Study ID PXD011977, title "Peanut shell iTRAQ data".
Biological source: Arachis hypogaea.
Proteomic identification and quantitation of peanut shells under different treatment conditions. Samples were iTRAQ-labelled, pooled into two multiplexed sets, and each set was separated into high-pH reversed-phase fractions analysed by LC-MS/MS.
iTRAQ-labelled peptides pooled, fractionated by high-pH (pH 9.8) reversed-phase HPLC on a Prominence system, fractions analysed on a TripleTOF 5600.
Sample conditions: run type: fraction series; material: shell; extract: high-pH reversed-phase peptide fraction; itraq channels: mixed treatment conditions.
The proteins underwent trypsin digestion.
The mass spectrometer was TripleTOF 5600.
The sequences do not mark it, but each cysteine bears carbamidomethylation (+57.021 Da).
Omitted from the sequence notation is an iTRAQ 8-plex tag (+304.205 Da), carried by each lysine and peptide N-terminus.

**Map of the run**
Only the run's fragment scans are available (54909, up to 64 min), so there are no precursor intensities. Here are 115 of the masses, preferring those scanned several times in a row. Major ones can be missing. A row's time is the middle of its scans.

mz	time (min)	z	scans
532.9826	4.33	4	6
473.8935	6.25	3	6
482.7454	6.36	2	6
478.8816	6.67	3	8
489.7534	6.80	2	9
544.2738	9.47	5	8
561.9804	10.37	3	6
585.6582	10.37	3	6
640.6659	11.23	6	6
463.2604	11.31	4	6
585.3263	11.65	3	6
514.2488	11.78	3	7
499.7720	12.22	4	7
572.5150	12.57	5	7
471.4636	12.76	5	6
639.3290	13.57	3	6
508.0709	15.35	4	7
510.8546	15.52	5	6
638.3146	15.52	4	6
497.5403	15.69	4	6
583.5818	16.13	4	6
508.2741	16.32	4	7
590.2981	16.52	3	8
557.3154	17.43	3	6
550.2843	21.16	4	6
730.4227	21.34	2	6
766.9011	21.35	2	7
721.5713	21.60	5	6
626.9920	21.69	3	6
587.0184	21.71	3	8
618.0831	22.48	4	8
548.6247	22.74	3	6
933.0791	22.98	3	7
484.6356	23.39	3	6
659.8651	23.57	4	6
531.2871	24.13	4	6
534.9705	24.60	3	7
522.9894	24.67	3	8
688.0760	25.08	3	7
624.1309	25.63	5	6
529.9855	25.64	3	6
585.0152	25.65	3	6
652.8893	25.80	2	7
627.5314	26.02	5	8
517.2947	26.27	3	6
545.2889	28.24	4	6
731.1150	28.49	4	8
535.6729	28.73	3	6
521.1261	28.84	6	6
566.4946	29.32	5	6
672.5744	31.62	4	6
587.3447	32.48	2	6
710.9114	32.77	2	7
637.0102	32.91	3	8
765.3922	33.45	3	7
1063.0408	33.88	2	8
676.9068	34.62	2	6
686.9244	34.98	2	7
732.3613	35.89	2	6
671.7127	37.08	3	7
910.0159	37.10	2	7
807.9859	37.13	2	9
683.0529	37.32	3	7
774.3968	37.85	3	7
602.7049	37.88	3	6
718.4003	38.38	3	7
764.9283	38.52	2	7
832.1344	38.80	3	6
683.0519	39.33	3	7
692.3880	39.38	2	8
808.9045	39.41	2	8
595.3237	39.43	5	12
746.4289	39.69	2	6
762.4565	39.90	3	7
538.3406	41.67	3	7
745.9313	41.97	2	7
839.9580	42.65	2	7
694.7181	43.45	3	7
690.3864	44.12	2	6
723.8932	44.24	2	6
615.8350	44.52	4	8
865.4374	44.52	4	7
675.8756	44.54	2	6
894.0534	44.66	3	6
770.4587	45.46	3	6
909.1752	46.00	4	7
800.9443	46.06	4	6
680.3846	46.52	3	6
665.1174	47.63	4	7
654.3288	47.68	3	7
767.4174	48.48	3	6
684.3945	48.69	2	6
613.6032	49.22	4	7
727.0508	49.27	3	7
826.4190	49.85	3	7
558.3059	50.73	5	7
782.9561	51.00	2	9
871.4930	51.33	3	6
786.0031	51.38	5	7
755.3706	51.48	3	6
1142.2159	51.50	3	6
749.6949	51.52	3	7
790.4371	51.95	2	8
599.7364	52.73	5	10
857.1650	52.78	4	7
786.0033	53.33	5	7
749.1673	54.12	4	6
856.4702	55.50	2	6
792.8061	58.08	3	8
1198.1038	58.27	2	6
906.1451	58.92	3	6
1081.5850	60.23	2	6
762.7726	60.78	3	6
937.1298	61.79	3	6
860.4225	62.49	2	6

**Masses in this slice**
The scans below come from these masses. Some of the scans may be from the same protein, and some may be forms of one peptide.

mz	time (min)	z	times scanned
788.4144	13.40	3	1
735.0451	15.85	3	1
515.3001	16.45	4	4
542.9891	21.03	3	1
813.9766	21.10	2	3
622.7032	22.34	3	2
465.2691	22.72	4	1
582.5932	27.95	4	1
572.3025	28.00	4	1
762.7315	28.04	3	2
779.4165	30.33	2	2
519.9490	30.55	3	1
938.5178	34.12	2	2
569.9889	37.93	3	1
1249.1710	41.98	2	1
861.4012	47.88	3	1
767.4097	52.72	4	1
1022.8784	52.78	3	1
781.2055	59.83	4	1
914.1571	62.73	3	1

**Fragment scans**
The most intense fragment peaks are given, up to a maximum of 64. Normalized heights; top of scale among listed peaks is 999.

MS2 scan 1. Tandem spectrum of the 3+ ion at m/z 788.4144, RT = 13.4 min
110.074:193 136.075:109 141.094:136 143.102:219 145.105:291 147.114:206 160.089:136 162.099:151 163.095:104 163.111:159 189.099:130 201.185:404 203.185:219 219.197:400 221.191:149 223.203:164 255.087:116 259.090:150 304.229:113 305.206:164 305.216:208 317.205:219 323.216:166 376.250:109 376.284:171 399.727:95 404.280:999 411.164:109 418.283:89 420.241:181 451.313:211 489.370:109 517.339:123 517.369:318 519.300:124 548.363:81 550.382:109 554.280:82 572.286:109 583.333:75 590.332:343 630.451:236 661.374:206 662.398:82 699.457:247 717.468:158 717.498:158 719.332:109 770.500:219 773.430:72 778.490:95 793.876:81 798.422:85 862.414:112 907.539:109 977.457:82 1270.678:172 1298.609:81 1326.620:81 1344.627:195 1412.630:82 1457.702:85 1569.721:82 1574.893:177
Interpretation: no reliable match

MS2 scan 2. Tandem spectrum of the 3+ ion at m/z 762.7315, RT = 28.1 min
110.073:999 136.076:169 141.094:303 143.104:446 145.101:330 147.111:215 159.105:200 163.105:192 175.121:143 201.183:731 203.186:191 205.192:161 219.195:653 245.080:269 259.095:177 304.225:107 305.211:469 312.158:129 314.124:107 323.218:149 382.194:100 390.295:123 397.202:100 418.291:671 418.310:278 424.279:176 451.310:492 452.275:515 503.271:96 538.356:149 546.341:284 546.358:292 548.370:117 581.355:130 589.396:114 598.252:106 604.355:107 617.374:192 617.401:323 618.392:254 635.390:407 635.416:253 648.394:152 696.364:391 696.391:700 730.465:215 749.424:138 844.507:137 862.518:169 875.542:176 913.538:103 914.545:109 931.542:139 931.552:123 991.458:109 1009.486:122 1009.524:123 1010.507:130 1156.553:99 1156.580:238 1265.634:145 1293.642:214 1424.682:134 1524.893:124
Interpretation: LYDPSEFHMINPSK
Estimated confidence: 0.99
Competing matches: n/a
From: Amine oxidase (Ahy_B08g090339, A0A444Y056)
Fragment assignments: imm(H) 110.073, b3 696.391, b1 418.291, y1 451.310, cleaved tag 305.211, y3-H2O 617.401, b7 1156.580, b8 1293.642, imm(Y) 136.076, y5 862.518, y2 538.356, y5-H2O 844.507, b9 1424.682, b2 581.355, b6 1009.524, a1 390.295

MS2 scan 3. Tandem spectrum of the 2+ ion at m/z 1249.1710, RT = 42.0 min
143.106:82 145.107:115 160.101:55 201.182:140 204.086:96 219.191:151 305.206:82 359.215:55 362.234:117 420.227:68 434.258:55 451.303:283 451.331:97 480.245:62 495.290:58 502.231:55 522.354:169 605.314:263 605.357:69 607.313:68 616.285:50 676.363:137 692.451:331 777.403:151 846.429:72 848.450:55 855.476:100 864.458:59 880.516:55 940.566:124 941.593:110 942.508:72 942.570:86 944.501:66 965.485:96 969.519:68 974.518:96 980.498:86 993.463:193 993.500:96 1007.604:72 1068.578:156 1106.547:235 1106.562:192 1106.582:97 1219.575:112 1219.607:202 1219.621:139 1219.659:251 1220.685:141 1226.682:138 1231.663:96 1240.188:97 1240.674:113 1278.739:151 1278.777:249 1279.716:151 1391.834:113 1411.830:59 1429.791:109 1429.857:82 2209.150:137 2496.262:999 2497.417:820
Interpretation: GQDATSELLPINFDGLAK
Estimated confidence: 0.99
Competing matches: n/a
From: Pyruvate kinase (Ahy_A02g005572, A0A445E7K7)
Fragment assignments: y4 692.451, b3 605.314, b9 1219.659, b7 993.463, b8 1106.562, y2 522.354, y7 1068.578, b5 777.403, y9 1278.739, b4 676.363, b1 362.234, prec-NH3++ 1240.674, y10 1391.834, b11 1429.791, prec-H2O++ 1240.188, a7 965.485, b6-H2O 846.429

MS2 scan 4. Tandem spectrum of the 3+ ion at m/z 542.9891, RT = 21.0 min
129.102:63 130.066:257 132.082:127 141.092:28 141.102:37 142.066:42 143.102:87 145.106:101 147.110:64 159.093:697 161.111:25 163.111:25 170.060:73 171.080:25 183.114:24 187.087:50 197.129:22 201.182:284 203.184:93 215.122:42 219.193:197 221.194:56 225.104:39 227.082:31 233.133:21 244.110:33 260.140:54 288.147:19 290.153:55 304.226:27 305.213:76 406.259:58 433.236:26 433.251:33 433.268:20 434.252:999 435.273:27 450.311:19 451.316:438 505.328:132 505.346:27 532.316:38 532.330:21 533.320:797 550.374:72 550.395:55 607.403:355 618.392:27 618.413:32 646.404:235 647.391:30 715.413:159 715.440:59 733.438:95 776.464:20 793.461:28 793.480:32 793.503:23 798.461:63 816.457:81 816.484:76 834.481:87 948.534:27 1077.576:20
Interpretation: EVISTWGVK
Estimated confidence: 0.99
Competing matches: n/a
From: Pyruvate kinase (Ahy_A02g005572, A0A445E7K7)
Fragment assignments: b1 434.252, b2 533.320, imm(W) 159.093, y1 451.316, y3 607.403, b3 646.404, a2 505.328, b4 733.438, b5 834.481, cleaved tag 305.213, a1 406.259, y4 793.480, a3 618.413, b7 1077.576, y4-NH3 776.464

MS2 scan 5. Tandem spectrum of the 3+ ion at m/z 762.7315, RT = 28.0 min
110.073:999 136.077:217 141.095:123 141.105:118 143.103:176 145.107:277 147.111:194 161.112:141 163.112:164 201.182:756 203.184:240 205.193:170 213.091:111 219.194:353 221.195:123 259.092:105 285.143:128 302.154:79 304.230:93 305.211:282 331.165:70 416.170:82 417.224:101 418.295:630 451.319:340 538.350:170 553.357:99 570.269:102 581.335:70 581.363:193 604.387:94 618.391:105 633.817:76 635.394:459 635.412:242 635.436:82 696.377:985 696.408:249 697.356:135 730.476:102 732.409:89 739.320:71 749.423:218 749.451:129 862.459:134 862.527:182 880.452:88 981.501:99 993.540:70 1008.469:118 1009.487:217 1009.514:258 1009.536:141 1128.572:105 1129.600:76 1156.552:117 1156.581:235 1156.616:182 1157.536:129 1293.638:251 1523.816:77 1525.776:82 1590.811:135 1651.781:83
Same precursor as scan 2 and at about the same time. Recurring here: that scan's b2, b3, b6, b7, b8, y1, y2 and y5.
Interpretation: LYDPSEFHMINPSK
Estimated confidence: 0.99
Competing matches: n/a
From: Amine oxidase (Ahy_B08g090339, A0A444Y056)
Fragment assignments: imm(H) 110.073, b3 696.377, b1 418.295, y1 451.319, cleaved tag 305.211, b6 1009.514, b8 1293.638, y3 635.412, b7 1156.581, imm(Y) 136.077, b2 581.363, y5 862.527, y2 538.350, y11 1590.811, b5-H2O 862.459, y4 749.451, a2 553.357, y4-NH3 732.409, b11 1651.781

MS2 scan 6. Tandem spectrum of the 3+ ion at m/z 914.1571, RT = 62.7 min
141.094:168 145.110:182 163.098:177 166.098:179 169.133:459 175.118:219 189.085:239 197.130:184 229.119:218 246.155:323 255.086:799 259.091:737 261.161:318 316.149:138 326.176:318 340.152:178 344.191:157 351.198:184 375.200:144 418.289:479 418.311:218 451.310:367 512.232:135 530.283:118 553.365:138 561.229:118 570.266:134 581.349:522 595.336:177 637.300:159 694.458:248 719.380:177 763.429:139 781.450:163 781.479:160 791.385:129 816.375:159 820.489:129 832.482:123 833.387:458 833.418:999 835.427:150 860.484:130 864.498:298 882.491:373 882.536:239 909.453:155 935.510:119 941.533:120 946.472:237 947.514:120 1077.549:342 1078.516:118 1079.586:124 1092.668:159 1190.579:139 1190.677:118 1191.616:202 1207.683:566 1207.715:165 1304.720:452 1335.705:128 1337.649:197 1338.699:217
Interpretation: LYLSTPIDPVFIMLPVFDEAR
Estimated confidence: 0.99
Competing matches: n/a
From: Ribonuclease H2 subunit B (Ahy_B10g105092, A0A444X7K3)
Fragment assignments: y7 833.418, b8 1207.683, b2 581.349, b1 418.289, b9 1304.720, y9 1077.549, y2 246.155, b5-H2O 864.498, b3 694.458, b5 882.536, y1 175.118, b4 781.479, y5 637.300, y7-NH3 816.375, b7 1092.668, y3 375.200, a2 553.365

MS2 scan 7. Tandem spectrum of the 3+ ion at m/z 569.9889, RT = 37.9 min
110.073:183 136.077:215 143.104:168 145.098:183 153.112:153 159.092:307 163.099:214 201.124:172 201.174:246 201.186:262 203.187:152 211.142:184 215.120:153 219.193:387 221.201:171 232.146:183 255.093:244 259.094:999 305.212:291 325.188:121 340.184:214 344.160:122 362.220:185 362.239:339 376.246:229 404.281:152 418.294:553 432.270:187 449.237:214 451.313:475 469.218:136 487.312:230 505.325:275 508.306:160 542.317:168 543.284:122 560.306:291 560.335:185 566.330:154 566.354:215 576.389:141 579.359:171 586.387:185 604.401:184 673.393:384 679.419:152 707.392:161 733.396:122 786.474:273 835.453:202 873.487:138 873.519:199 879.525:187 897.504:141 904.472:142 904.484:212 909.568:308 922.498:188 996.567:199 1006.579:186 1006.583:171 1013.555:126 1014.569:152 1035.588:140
Interpretation: GPTFQSLLQLSGR
Estimated confidence: 0.99
Competing matches: n/a
From: Small-subunit processome Utp12 domain-containing protein (Ahy_B01g055602, A0A445AWR4)
Fragment assignments: y6 673.393, b1 362.239, cleaved tag 305.212, y5 560.306, y7 786.474, b6-H2O 904.484, b5 835.453, y8 873.519, b6 922.498, b3 560.335, b3-H2O 542.317, b4 707.392, b7 1035.588, y5-NH3 543.284

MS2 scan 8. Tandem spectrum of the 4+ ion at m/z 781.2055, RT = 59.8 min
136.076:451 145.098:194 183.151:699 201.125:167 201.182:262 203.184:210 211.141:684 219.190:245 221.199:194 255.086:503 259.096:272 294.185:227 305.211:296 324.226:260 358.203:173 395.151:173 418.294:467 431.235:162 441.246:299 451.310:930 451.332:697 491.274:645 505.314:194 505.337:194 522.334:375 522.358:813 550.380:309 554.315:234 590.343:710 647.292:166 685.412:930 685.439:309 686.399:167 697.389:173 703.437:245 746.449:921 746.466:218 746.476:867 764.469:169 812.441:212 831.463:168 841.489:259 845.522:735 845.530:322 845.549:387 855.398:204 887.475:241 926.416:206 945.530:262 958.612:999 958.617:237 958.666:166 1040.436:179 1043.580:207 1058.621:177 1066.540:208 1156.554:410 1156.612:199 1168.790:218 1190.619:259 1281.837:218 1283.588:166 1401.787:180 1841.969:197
Interpretation: LSIQVLPLLPITEPLFSDGVYAK
Estimated confidence: 0.99
Competing matches: n/a
From: glucan endo-1,3-beta-D-glucosidase (Ahy_A04g017529, A0A445DBB9)
Fragment assignments: y1 451.310, y3 685.412, b4 746.476, y2 522.358, b1 418.294, imm(Y) 136.076, b5 845.549, cleaved tag 305.211, int(LPL) 324.226, y5 841.489, y8 1190.619, b6 958.617, b9 1281.837, y7 1043.580, b2 505.337

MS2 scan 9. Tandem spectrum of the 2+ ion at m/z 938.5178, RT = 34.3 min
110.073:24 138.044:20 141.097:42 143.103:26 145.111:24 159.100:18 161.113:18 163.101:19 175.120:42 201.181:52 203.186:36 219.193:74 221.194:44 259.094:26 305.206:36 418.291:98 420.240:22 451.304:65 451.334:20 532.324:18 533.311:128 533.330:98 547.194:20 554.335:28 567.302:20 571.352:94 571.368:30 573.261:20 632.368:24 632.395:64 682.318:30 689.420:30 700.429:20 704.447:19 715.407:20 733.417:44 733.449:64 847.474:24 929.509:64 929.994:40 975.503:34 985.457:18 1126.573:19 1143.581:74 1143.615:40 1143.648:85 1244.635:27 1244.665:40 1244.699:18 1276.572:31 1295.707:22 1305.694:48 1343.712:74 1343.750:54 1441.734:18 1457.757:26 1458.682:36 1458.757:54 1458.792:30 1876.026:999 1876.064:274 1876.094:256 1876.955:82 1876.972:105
Interpretation: LDVTPAQFEPSLVR
Estimated confidence: 0.99
Competing matches: n/a
From: Alpha-mannosidase (Ahy_A10g047800, A0A445B3J8)
Fragment assignments: prec 1876.064, b1 418.291, b2 533.330, y5 571.352, prec-H2O++ 929.509, b3 632.395, b4 733.449, y12 1343.750, y13 1458.757, b9 1305.694, y1 175.120, y10 1143.615, y11 1244.665, y5-NH3 554.335, y7 847.474, y10-NH3 1126.573, y13-NH3 1441.734

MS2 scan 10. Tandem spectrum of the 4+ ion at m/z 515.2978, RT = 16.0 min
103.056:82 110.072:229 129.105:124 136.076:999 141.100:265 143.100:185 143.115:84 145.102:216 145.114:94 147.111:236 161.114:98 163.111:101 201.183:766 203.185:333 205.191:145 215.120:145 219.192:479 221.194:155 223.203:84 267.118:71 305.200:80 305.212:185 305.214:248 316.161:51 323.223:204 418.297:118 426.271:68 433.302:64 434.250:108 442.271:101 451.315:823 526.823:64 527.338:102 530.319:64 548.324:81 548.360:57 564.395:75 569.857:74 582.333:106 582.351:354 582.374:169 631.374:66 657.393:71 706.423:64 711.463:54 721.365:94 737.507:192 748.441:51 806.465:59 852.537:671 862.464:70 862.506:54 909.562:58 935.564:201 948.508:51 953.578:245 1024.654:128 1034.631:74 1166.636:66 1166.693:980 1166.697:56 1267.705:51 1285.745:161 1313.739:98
Interpretation: KDTVNFYMK
Estimated confidence: 0.99
Competing matches: n/a
From: Amine oxidase (Ahy_B08g090339, A0A444Y056)
Fragment assignments: imm(Y) 136.076, y1 451.315, b2 852.537, y2 582.351, b3 953.578, b3-H2O 935.564, b1 737.507, cleaved tag 305.212, b6 1313.739, b4-H2O 1034.631, b6++ 657.393, y1-H2O 433.302, b4++ 526.823, b5 1166.697

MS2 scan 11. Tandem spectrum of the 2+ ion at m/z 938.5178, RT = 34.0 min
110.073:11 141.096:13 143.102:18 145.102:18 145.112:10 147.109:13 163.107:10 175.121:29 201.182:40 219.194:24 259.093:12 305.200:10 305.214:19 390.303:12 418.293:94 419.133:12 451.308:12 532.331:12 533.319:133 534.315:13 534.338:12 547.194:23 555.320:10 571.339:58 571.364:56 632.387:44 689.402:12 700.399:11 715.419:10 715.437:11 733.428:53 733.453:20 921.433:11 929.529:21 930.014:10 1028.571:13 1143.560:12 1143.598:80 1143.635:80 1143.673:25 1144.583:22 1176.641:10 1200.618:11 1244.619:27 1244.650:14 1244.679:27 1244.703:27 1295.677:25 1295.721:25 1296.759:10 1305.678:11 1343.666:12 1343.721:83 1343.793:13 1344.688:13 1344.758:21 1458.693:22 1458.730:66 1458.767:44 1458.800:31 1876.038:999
Same precursor as scan 9 and at about the same time. Recurring here: scan 9's b3, b9, y1, y5, y10, y11, y12 and y13.
Interpretation: LDVTPAQFEPSLVR
Estimated confidence: 0.99
Competing matches: n/a
From: Alpha-mannosidase (Ahy_A10g047800, A0A445B3J8)
Fragment assignments: prec 1876.038, b2 533.319, b1 418.293, y12 1343.721, y10 1143.598, y5 571.364, b4 733.428, b3 632.387, y13 1458.767, y1 175.121, prec-H2O++ 929.529, y11 1244.650, y9-H2O 1028.571, a1 390.303, b9 1305.678, b4-H2O 715.437, y6 700.399, prec-NH3++ 930.014, b8 1176.641

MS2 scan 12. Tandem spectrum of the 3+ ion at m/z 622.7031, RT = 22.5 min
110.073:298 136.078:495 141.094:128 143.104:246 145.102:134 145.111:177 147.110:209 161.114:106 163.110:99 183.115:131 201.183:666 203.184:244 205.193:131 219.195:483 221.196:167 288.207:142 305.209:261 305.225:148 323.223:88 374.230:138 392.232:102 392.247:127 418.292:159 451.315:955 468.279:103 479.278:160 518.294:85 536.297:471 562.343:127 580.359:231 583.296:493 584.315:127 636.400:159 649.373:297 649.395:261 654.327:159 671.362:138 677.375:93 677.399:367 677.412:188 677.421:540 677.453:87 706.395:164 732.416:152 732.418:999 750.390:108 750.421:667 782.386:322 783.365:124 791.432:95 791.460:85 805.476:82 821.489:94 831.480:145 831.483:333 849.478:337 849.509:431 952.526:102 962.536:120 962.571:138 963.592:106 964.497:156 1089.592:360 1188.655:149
Interpretation: SSGITVILNPEK
Estimated confidence: 0.99
Competing matches: n/a
From: Selenoprotein H (Ahy_A06g030326, A0A445CVW9)
Fragment assignments: b5-H2O 732.418, y1 451.315, b5 750.421, b3 536.297, b6 849.509, b6-H2O 831.483, b4 649.373, y2 580.359, y3 677.412, b2 479.278, b7 962.571, b1 392.247, y2-H2O 562.343, b3-H2O 518.294, y4 791.460

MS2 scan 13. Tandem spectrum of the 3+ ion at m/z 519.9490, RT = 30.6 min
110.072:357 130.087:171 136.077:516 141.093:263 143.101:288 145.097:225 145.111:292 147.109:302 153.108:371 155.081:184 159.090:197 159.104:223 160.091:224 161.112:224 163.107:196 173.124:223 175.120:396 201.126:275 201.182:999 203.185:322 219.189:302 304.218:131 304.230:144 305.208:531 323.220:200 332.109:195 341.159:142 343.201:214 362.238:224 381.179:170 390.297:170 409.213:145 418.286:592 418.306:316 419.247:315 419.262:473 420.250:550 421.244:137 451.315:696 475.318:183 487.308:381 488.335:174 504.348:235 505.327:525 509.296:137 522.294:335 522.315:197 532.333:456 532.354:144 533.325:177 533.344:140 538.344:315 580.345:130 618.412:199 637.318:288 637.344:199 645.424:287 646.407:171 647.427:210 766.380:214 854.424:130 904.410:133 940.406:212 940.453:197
Interpretation: ISLSSEDIFSR
Estimated confidence: 0.90
Competing matches: n/a
From: Small-subunit processome Utp12 domain-containing protein (Ahy_B01g055602, A0A445AWR4)
Fragment assignments: b2 505.327, y1 175.120, y4 522.294, y5 637.318, y6 766.380, b3 618.412, y8 940.453, a1 390.297, y3 409.213

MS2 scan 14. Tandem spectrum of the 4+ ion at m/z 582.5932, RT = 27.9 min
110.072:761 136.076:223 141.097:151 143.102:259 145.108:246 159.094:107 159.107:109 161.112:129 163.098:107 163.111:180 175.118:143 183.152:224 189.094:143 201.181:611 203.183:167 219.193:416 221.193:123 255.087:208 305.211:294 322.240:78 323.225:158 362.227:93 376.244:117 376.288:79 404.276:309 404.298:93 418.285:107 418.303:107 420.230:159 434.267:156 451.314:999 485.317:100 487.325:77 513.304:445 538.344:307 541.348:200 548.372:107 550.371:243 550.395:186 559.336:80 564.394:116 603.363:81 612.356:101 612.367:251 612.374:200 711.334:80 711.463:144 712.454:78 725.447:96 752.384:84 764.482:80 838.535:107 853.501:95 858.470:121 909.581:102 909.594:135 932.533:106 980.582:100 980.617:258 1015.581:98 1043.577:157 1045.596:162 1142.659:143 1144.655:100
Interpretation: VHAILAAHPLFESVSK
Estimated confidence: 0.99
Competing matches: n/a
From: Amine oxidase (Ahy_B08g090339, A0A444Y056)
Fragment assignments: y1 451.314, imm(H) 110.072, b1 404.276, y2 538.344, cleaved tag 305.211, b7 980.617, b3 612.374, b2 541.348, b5 838.535, b6 909.581, b4 725.447, y5 853.501, b8++ 559.336, a1 376.288

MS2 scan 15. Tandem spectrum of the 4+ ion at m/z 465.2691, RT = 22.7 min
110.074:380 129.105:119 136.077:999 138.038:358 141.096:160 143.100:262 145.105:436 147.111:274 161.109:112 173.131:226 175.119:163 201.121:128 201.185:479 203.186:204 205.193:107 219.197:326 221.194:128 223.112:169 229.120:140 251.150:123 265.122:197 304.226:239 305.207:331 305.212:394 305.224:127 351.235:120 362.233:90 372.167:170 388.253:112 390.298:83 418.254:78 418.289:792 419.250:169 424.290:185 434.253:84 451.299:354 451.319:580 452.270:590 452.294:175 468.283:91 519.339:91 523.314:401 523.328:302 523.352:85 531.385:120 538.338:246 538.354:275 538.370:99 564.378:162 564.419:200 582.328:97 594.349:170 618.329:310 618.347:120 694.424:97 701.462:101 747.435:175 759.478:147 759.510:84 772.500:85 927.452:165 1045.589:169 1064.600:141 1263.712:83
Interpretation: FAATVEYAHLK
Estimated confidence: 0.99
Competing matches: n/a
From: Serine/threonine-protein phosphatase 2A 65 kDa regulatory subunit A beta isoform (Ahy_B09g099819, A0A444XUZ9)
Fragment assignments: imm(Y) 136.077, y1 451.319, b2 523.314, cleaved tag 305.212, imm(H) 110.074, a1 424.290, b3 594.349, int(YAH) 372.167, y6 1064.600, y3++ 351.235, y3 701.462, y5++ 468.283, y4 772.500

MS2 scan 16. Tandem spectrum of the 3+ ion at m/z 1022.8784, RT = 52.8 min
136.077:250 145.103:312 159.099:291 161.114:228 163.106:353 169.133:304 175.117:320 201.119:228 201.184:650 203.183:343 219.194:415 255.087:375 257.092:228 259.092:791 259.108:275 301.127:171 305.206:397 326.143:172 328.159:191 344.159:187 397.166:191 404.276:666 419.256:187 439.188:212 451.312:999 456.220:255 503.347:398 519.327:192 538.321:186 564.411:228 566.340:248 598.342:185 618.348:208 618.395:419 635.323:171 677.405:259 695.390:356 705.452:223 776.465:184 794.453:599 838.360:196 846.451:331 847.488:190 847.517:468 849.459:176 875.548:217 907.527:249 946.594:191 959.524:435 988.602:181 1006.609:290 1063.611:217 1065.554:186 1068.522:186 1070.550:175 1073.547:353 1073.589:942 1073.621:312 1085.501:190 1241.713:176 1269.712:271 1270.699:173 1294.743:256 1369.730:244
Interpretation: VVDNNLNPVWNQTFDVIVEDK
Estimated confidence: 0.99
Competing matches: n/a
From: Synaptotagmin (Ahy_A02g005277, A0A445E687)
Fragment assignments: y1 451.312, b7 1073.589, b1 404.276, y4 794.453, b6 959.524, b2 503.347, y3 695.390, b5 846.451, y6 1006.609, b9 1269.712, int(NNLN) 456.220, y5 907.527, y2 566.340, y9 1369.730, y6-H2O 988.602, a9 1241.713

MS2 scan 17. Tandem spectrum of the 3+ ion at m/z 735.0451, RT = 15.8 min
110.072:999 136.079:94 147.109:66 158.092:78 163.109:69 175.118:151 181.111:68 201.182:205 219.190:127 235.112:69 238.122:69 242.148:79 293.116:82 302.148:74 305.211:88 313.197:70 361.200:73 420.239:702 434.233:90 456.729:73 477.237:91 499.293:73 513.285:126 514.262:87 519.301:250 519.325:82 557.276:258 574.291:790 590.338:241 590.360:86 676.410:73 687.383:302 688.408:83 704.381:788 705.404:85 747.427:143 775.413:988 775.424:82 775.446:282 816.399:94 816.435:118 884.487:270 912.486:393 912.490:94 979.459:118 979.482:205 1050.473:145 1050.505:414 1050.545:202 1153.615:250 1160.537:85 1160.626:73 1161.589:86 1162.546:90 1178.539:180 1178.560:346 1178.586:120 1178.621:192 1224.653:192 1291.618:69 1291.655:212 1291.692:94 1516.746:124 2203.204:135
Interpretation: DVANAHIQAYEIPSASGR
Estimated confidence: 0.99
Competing matches: n/a
From: NAD-dependent epimerase/dehydratase domain-containing protein (Ahy_A03g013814, A0A445DW90)
Fragment assignments: imm(H) 110.072, y6 574.291, b4 704.381, b1 420.239, y10 1050.505, b6 912.486, y7 687.383, a6 884.487, y6-NH3 557.276, b8 1153.615, b2 519.301, b3 590.338, y12 1291.655, y9 979.482, b9 1224.653, y1 175.118, a5 747.427, b7++ 513.285, b11 1516.746, y11 1178.586, y8 816.435, imm(Y) 136.079, y5 477.237, cleaved tag 305.211, b5 775.424, int(IQ) 242.148, y1-NH3 158.092, y3-NH3 302.148

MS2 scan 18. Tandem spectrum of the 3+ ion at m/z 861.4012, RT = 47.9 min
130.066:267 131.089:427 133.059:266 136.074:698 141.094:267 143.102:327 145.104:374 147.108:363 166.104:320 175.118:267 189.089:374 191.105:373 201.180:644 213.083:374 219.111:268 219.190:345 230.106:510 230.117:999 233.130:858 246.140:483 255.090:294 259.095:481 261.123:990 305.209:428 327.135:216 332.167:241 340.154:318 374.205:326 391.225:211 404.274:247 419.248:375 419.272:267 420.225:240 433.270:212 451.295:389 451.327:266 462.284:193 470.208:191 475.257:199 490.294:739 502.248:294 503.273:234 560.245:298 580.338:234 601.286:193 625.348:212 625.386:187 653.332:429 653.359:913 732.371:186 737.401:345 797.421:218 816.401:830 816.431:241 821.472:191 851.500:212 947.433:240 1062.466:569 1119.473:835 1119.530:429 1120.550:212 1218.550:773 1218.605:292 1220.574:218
Interpretation: NAYYMDGVFAAADGTPYLQPN
Estimated confidence: 0.65
Competing matches: another sequence or form (0.35)
From: Amine oxidase (Ahy_B08g090339, A0A444Y056), if the peptide is right
Fragment assignments: y2 230.117, b3 653.359, b2 490.294, imm(Y) 136.074, b6 1062.466, b7 1119.530, b1 419.248, y1 133.059, b4 816.431, int(TPYL) 475.257

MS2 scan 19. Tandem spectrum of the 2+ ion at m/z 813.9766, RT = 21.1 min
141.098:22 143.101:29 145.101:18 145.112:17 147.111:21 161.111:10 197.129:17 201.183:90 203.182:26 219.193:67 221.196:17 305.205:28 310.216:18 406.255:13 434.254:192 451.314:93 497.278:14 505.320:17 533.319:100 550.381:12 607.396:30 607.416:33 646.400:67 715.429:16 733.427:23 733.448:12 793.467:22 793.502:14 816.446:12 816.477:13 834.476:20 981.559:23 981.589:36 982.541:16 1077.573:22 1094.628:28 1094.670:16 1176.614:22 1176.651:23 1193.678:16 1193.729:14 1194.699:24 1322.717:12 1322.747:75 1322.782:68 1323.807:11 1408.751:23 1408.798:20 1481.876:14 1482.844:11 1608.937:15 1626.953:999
Same neutral mass as scan 4, at another charge and at about the same time. Recurring here: that scan's b1, b2, b3, b4, b5, b7, y1 and y3.
Interpretation: EVISTWGVK
Estimated confidence: 0.99
Competing matches: n/a
From: Pyruvate kinase (Ahy_A02g005572, A0A445E7K7)
Fragment assignments: prec 1626.953, b1 434.254, b2 533.319, y1 451.314, b3 646.400, y3 607.416, y6 981.559, b8 1176.651, b7 1077.573, b5 834.476, a2 505.320, b4-H2O 715.429, y7 1094.670, y4 793.502, y8 1193.729, b5-H2O 816.477, a1 406.255, b4 733.448, y2 550.381

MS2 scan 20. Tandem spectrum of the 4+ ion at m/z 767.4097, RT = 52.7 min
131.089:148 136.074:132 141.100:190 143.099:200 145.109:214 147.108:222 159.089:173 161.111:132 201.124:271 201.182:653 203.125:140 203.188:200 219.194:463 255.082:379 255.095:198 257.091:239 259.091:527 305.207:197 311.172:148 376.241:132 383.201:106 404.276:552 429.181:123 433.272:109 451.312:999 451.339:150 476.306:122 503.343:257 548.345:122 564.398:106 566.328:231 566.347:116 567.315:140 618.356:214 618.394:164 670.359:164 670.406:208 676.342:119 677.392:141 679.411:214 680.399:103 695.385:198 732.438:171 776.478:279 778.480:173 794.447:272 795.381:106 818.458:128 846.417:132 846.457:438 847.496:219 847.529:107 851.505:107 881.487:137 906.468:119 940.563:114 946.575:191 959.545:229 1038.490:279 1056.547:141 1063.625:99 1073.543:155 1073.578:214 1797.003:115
Same neutral mass as scan 16, at another charge and at about the same time. The peaks in common include scan 16's b2, b5, b6, b7, y1, y2, y3 and y4.
Interpretation: VVDNNLNPVWNQTFDVIVEDK
Estimated confidence: 0.90
Competing matches: n/a
From: Synaptotagmin (Ahy_A02g005277, A0A445E687)
Fragment assignments: y1 451.312, b1 404.276, b5 846.457, y4 794.447, b2 503.343, b6 959.545, b7 1073.578, y3 695.385, imm(W) 159.089, b7-NH3 1056.547, a5 818.458, int(WNQ) 429.181, y2 566.347, int(PVW) 383.201

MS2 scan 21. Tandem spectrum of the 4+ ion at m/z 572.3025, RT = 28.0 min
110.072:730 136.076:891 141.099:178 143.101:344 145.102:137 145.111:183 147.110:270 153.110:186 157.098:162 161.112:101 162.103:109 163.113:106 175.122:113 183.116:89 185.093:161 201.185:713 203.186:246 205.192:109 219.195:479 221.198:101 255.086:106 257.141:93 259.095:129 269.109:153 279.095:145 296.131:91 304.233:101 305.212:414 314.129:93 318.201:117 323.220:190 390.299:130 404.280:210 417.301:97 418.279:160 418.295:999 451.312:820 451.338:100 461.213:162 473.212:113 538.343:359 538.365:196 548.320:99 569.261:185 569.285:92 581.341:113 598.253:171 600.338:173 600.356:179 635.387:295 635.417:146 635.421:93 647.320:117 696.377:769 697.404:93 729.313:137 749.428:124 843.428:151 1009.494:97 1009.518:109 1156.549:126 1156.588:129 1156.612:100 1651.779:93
The same neutral mass as scan 2, in a different charge state and at about the same time. The peaks in common include scan 2's b1, b3, b6, b7, y1 and y2.
Interpretation: LYDPSEFHMINPSK
Estimated confidence: 0.99
Competing matches: n/a
From: Amine oxidase (Ahy_B08g090339, A0A444Y056)
Fragment assignments: b1 418.295, imm(Y) 136.076, y1 451.312, b3 696.377, imm(H) 110.072, y2 538.343, y3 635.387, int(PSEFH) 598.253, a1 390.299, b7 1156.588, y4 749.428, b8++ 647.320, y3++ 318.201, b6 1009.518, b11 1651.779, int(PSE) 314.129, y12+++ 569.285

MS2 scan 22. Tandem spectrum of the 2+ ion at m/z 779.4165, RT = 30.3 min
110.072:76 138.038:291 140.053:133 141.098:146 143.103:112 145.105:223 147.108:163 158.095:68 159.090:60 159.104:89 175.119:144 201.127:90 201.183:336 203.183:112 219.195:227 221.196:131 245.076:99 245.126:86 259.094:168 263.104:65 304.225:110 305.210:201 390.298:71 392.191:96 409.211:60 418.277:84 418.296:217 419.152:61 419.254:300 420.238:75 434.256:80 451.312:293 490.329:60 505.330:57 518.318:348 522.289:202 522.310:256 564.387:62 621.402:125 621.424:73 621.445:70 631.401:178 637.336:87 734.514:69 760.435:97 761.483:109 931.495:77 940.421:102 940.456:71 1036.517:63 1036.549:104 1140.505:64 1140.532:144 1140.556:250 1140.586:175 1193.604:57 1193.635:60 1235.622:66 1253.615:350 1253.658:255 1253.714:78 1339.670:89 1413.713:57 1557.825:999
Interpretation: ISLSSEDIFSR
Estimated confidence: 0.99
Competing matches: n/a
From: Small-subunit processome Utp12 domain-containing protein (Ahy_B01g055602, A0A445AWR4)
Fragment assignments: y4 522.310, y10 1140.556, b1 418.296, y1 175.119, b7 1036.549, y8 940.421, y3-NH3 392.191, y5 637.336, y2-NH3 245.126, a1 390.298, y1-NH3 158.095, b2 505.330

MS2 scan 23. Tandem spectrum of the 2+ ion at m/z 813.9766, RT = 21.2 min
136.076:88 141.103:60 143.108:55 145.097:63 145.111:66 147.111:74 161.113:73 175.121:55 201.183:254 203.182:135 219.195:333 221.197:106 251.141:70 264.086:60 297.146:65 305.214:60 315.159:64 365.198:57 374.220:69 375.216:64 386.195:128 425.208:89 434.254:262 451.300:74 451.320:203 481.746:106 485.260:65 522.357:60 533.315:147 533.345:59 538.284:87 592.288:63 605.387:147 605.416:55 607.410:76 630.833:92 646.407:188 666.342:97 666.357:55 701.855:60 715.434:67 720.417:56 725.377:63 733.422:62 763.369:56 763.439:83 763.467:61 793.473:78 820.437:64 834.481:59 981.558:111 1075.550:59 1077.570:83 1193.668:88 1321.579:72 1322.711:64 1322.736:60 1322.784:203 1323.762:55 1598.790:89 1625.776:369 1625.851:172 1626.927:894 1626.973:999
Same precursor as scan 19 and at about the same time. Shared peaks include that scan's b1, b2, b3, b5, b7, y1, y3 and y6.
Interpretation: EVISTWGVK
Estimated confidence: 0.99
Competing matches: n/a
From: Pyruvate kinase (Ahy_A02g005572, A0A445E7K7)
Fragment assignments: b1 434.254, y1 451.320, b3 646.407, b2 533.315, y6 981.558, b7 1077.570, y4 793.473, y3 607.410, b4-H2O 715.434, b4 733.422, b5 834.481

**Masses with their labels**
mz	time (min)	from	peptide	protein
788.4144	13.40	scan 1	not assigned	-
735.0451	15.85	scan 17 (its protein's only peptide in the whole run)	DVANAHIQAYEIPSASGR	NAD-dependent epimerase/dehydratase domain-containing protein (A0A445DW90) (rests on one peptide)
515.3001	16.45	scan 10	KDTVNFYMK	Amine oxidase (A0A444Y056)
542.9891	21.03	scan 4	EVISTWGVK	Pyruvate kinase (A0A445E7K7)
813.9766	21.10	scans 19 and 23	EVISTWGVK	Pyruvate kinase (A0A445E7K7)
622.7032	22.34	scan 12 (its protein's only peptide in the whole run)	SSGITVILNPEK	Selenoprotein H (A0A445CVW9) (rests on one peptide)
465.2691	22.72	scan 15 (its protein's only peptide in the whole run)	FAATVEYAHLK	Serine/threonine-protein phosphatase 2A 65 kDa regulatory subunit A beta isoform (A0A444XUZ9) (rests on one peptide)
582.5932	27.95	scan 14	VHAILAAHPLFESVSK	Amine oxidase (A0A444Y056)
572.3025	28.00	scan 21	LYDPSEFHMINPSK	Amine oxidase (A0A444Y056)
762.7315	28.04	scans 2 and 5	LYDPSEFHMINPSK	Amine oxidase (A0A444Y056)
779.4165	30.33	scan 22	ISLSSEDIFSR	Small-subunit processome Utp12 domain-containing protein (A0A445AWR4)
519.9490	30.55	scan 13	ISLSSEDIFSR	Small-subunit processome Utp12 domain-containing protein (A0A445AWR4)
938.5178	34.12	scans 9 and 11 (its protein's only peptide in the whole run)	LDVTPAQFEPSLVR	Alpha-mannosidase (A0A445B3J8) (rests on one peptide)
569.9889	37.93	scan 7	GPTFQSLLQLSGR	Small-subunit processome Utp12 domain-containing protein (A0A445AWR4)
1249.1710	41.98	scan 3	GQDATSELLPINFDGLAK	Pyruvate kinase (A0A445E7K7)
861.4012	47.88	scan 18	NAYYMDGVFAAADGTPYLQPN (uncertain)	Amine oxidase (A0A444Y056), if the peptide is right
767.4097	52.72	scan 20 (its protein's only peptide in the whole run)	VVDNNLNPVWNQTFDVIVEDK	Synaptotagmin (A0A445E687) (rests on one peptide)
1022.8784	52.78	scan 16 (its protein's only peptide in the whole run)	VVDNNLNPVWNQTFDVIVEDK	Synaptotagmin (A0A445E687) (rests on one peptide)
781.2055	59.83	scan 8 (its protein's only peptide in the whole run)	LSIQVLPLLPITEPLFSDGVYAK	glucan endo-1,3-beta-D-glucosidase (A0A445DBB9) (rests on one peptide)
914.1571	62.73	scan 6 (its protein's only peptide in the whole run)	LYLSTPIDPVFIMLPVFDEAR	Ribonuclease H2 subunit B (A0A444X7K3) (rests on one peptide)

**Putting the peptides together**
- Scans 2, 5, 10, 14 and 21: 3 peptides of Amine oxidase (Ahy_B08g090339, A0A444Y056). These scans cover residues 96-111, 239-247 and 584-597 of its 737 residues. Scan 18 may belong here too.
- Scans 3, 4, 19 and 23: 2 peptides of Pyruvate kinase (Ahy_A02g005572, A0A445E7K7). These scans cover residues 186-203 and 273-281 of its 1074 residues.
- Scans 7, 13 and 22: 2 peptides of Small-subunit processome Utp12 domain-containing protein (Ahy_B01g055602, A0A445AWR4). These scans cover residues 294-304 and 556-568 of its 621 residues.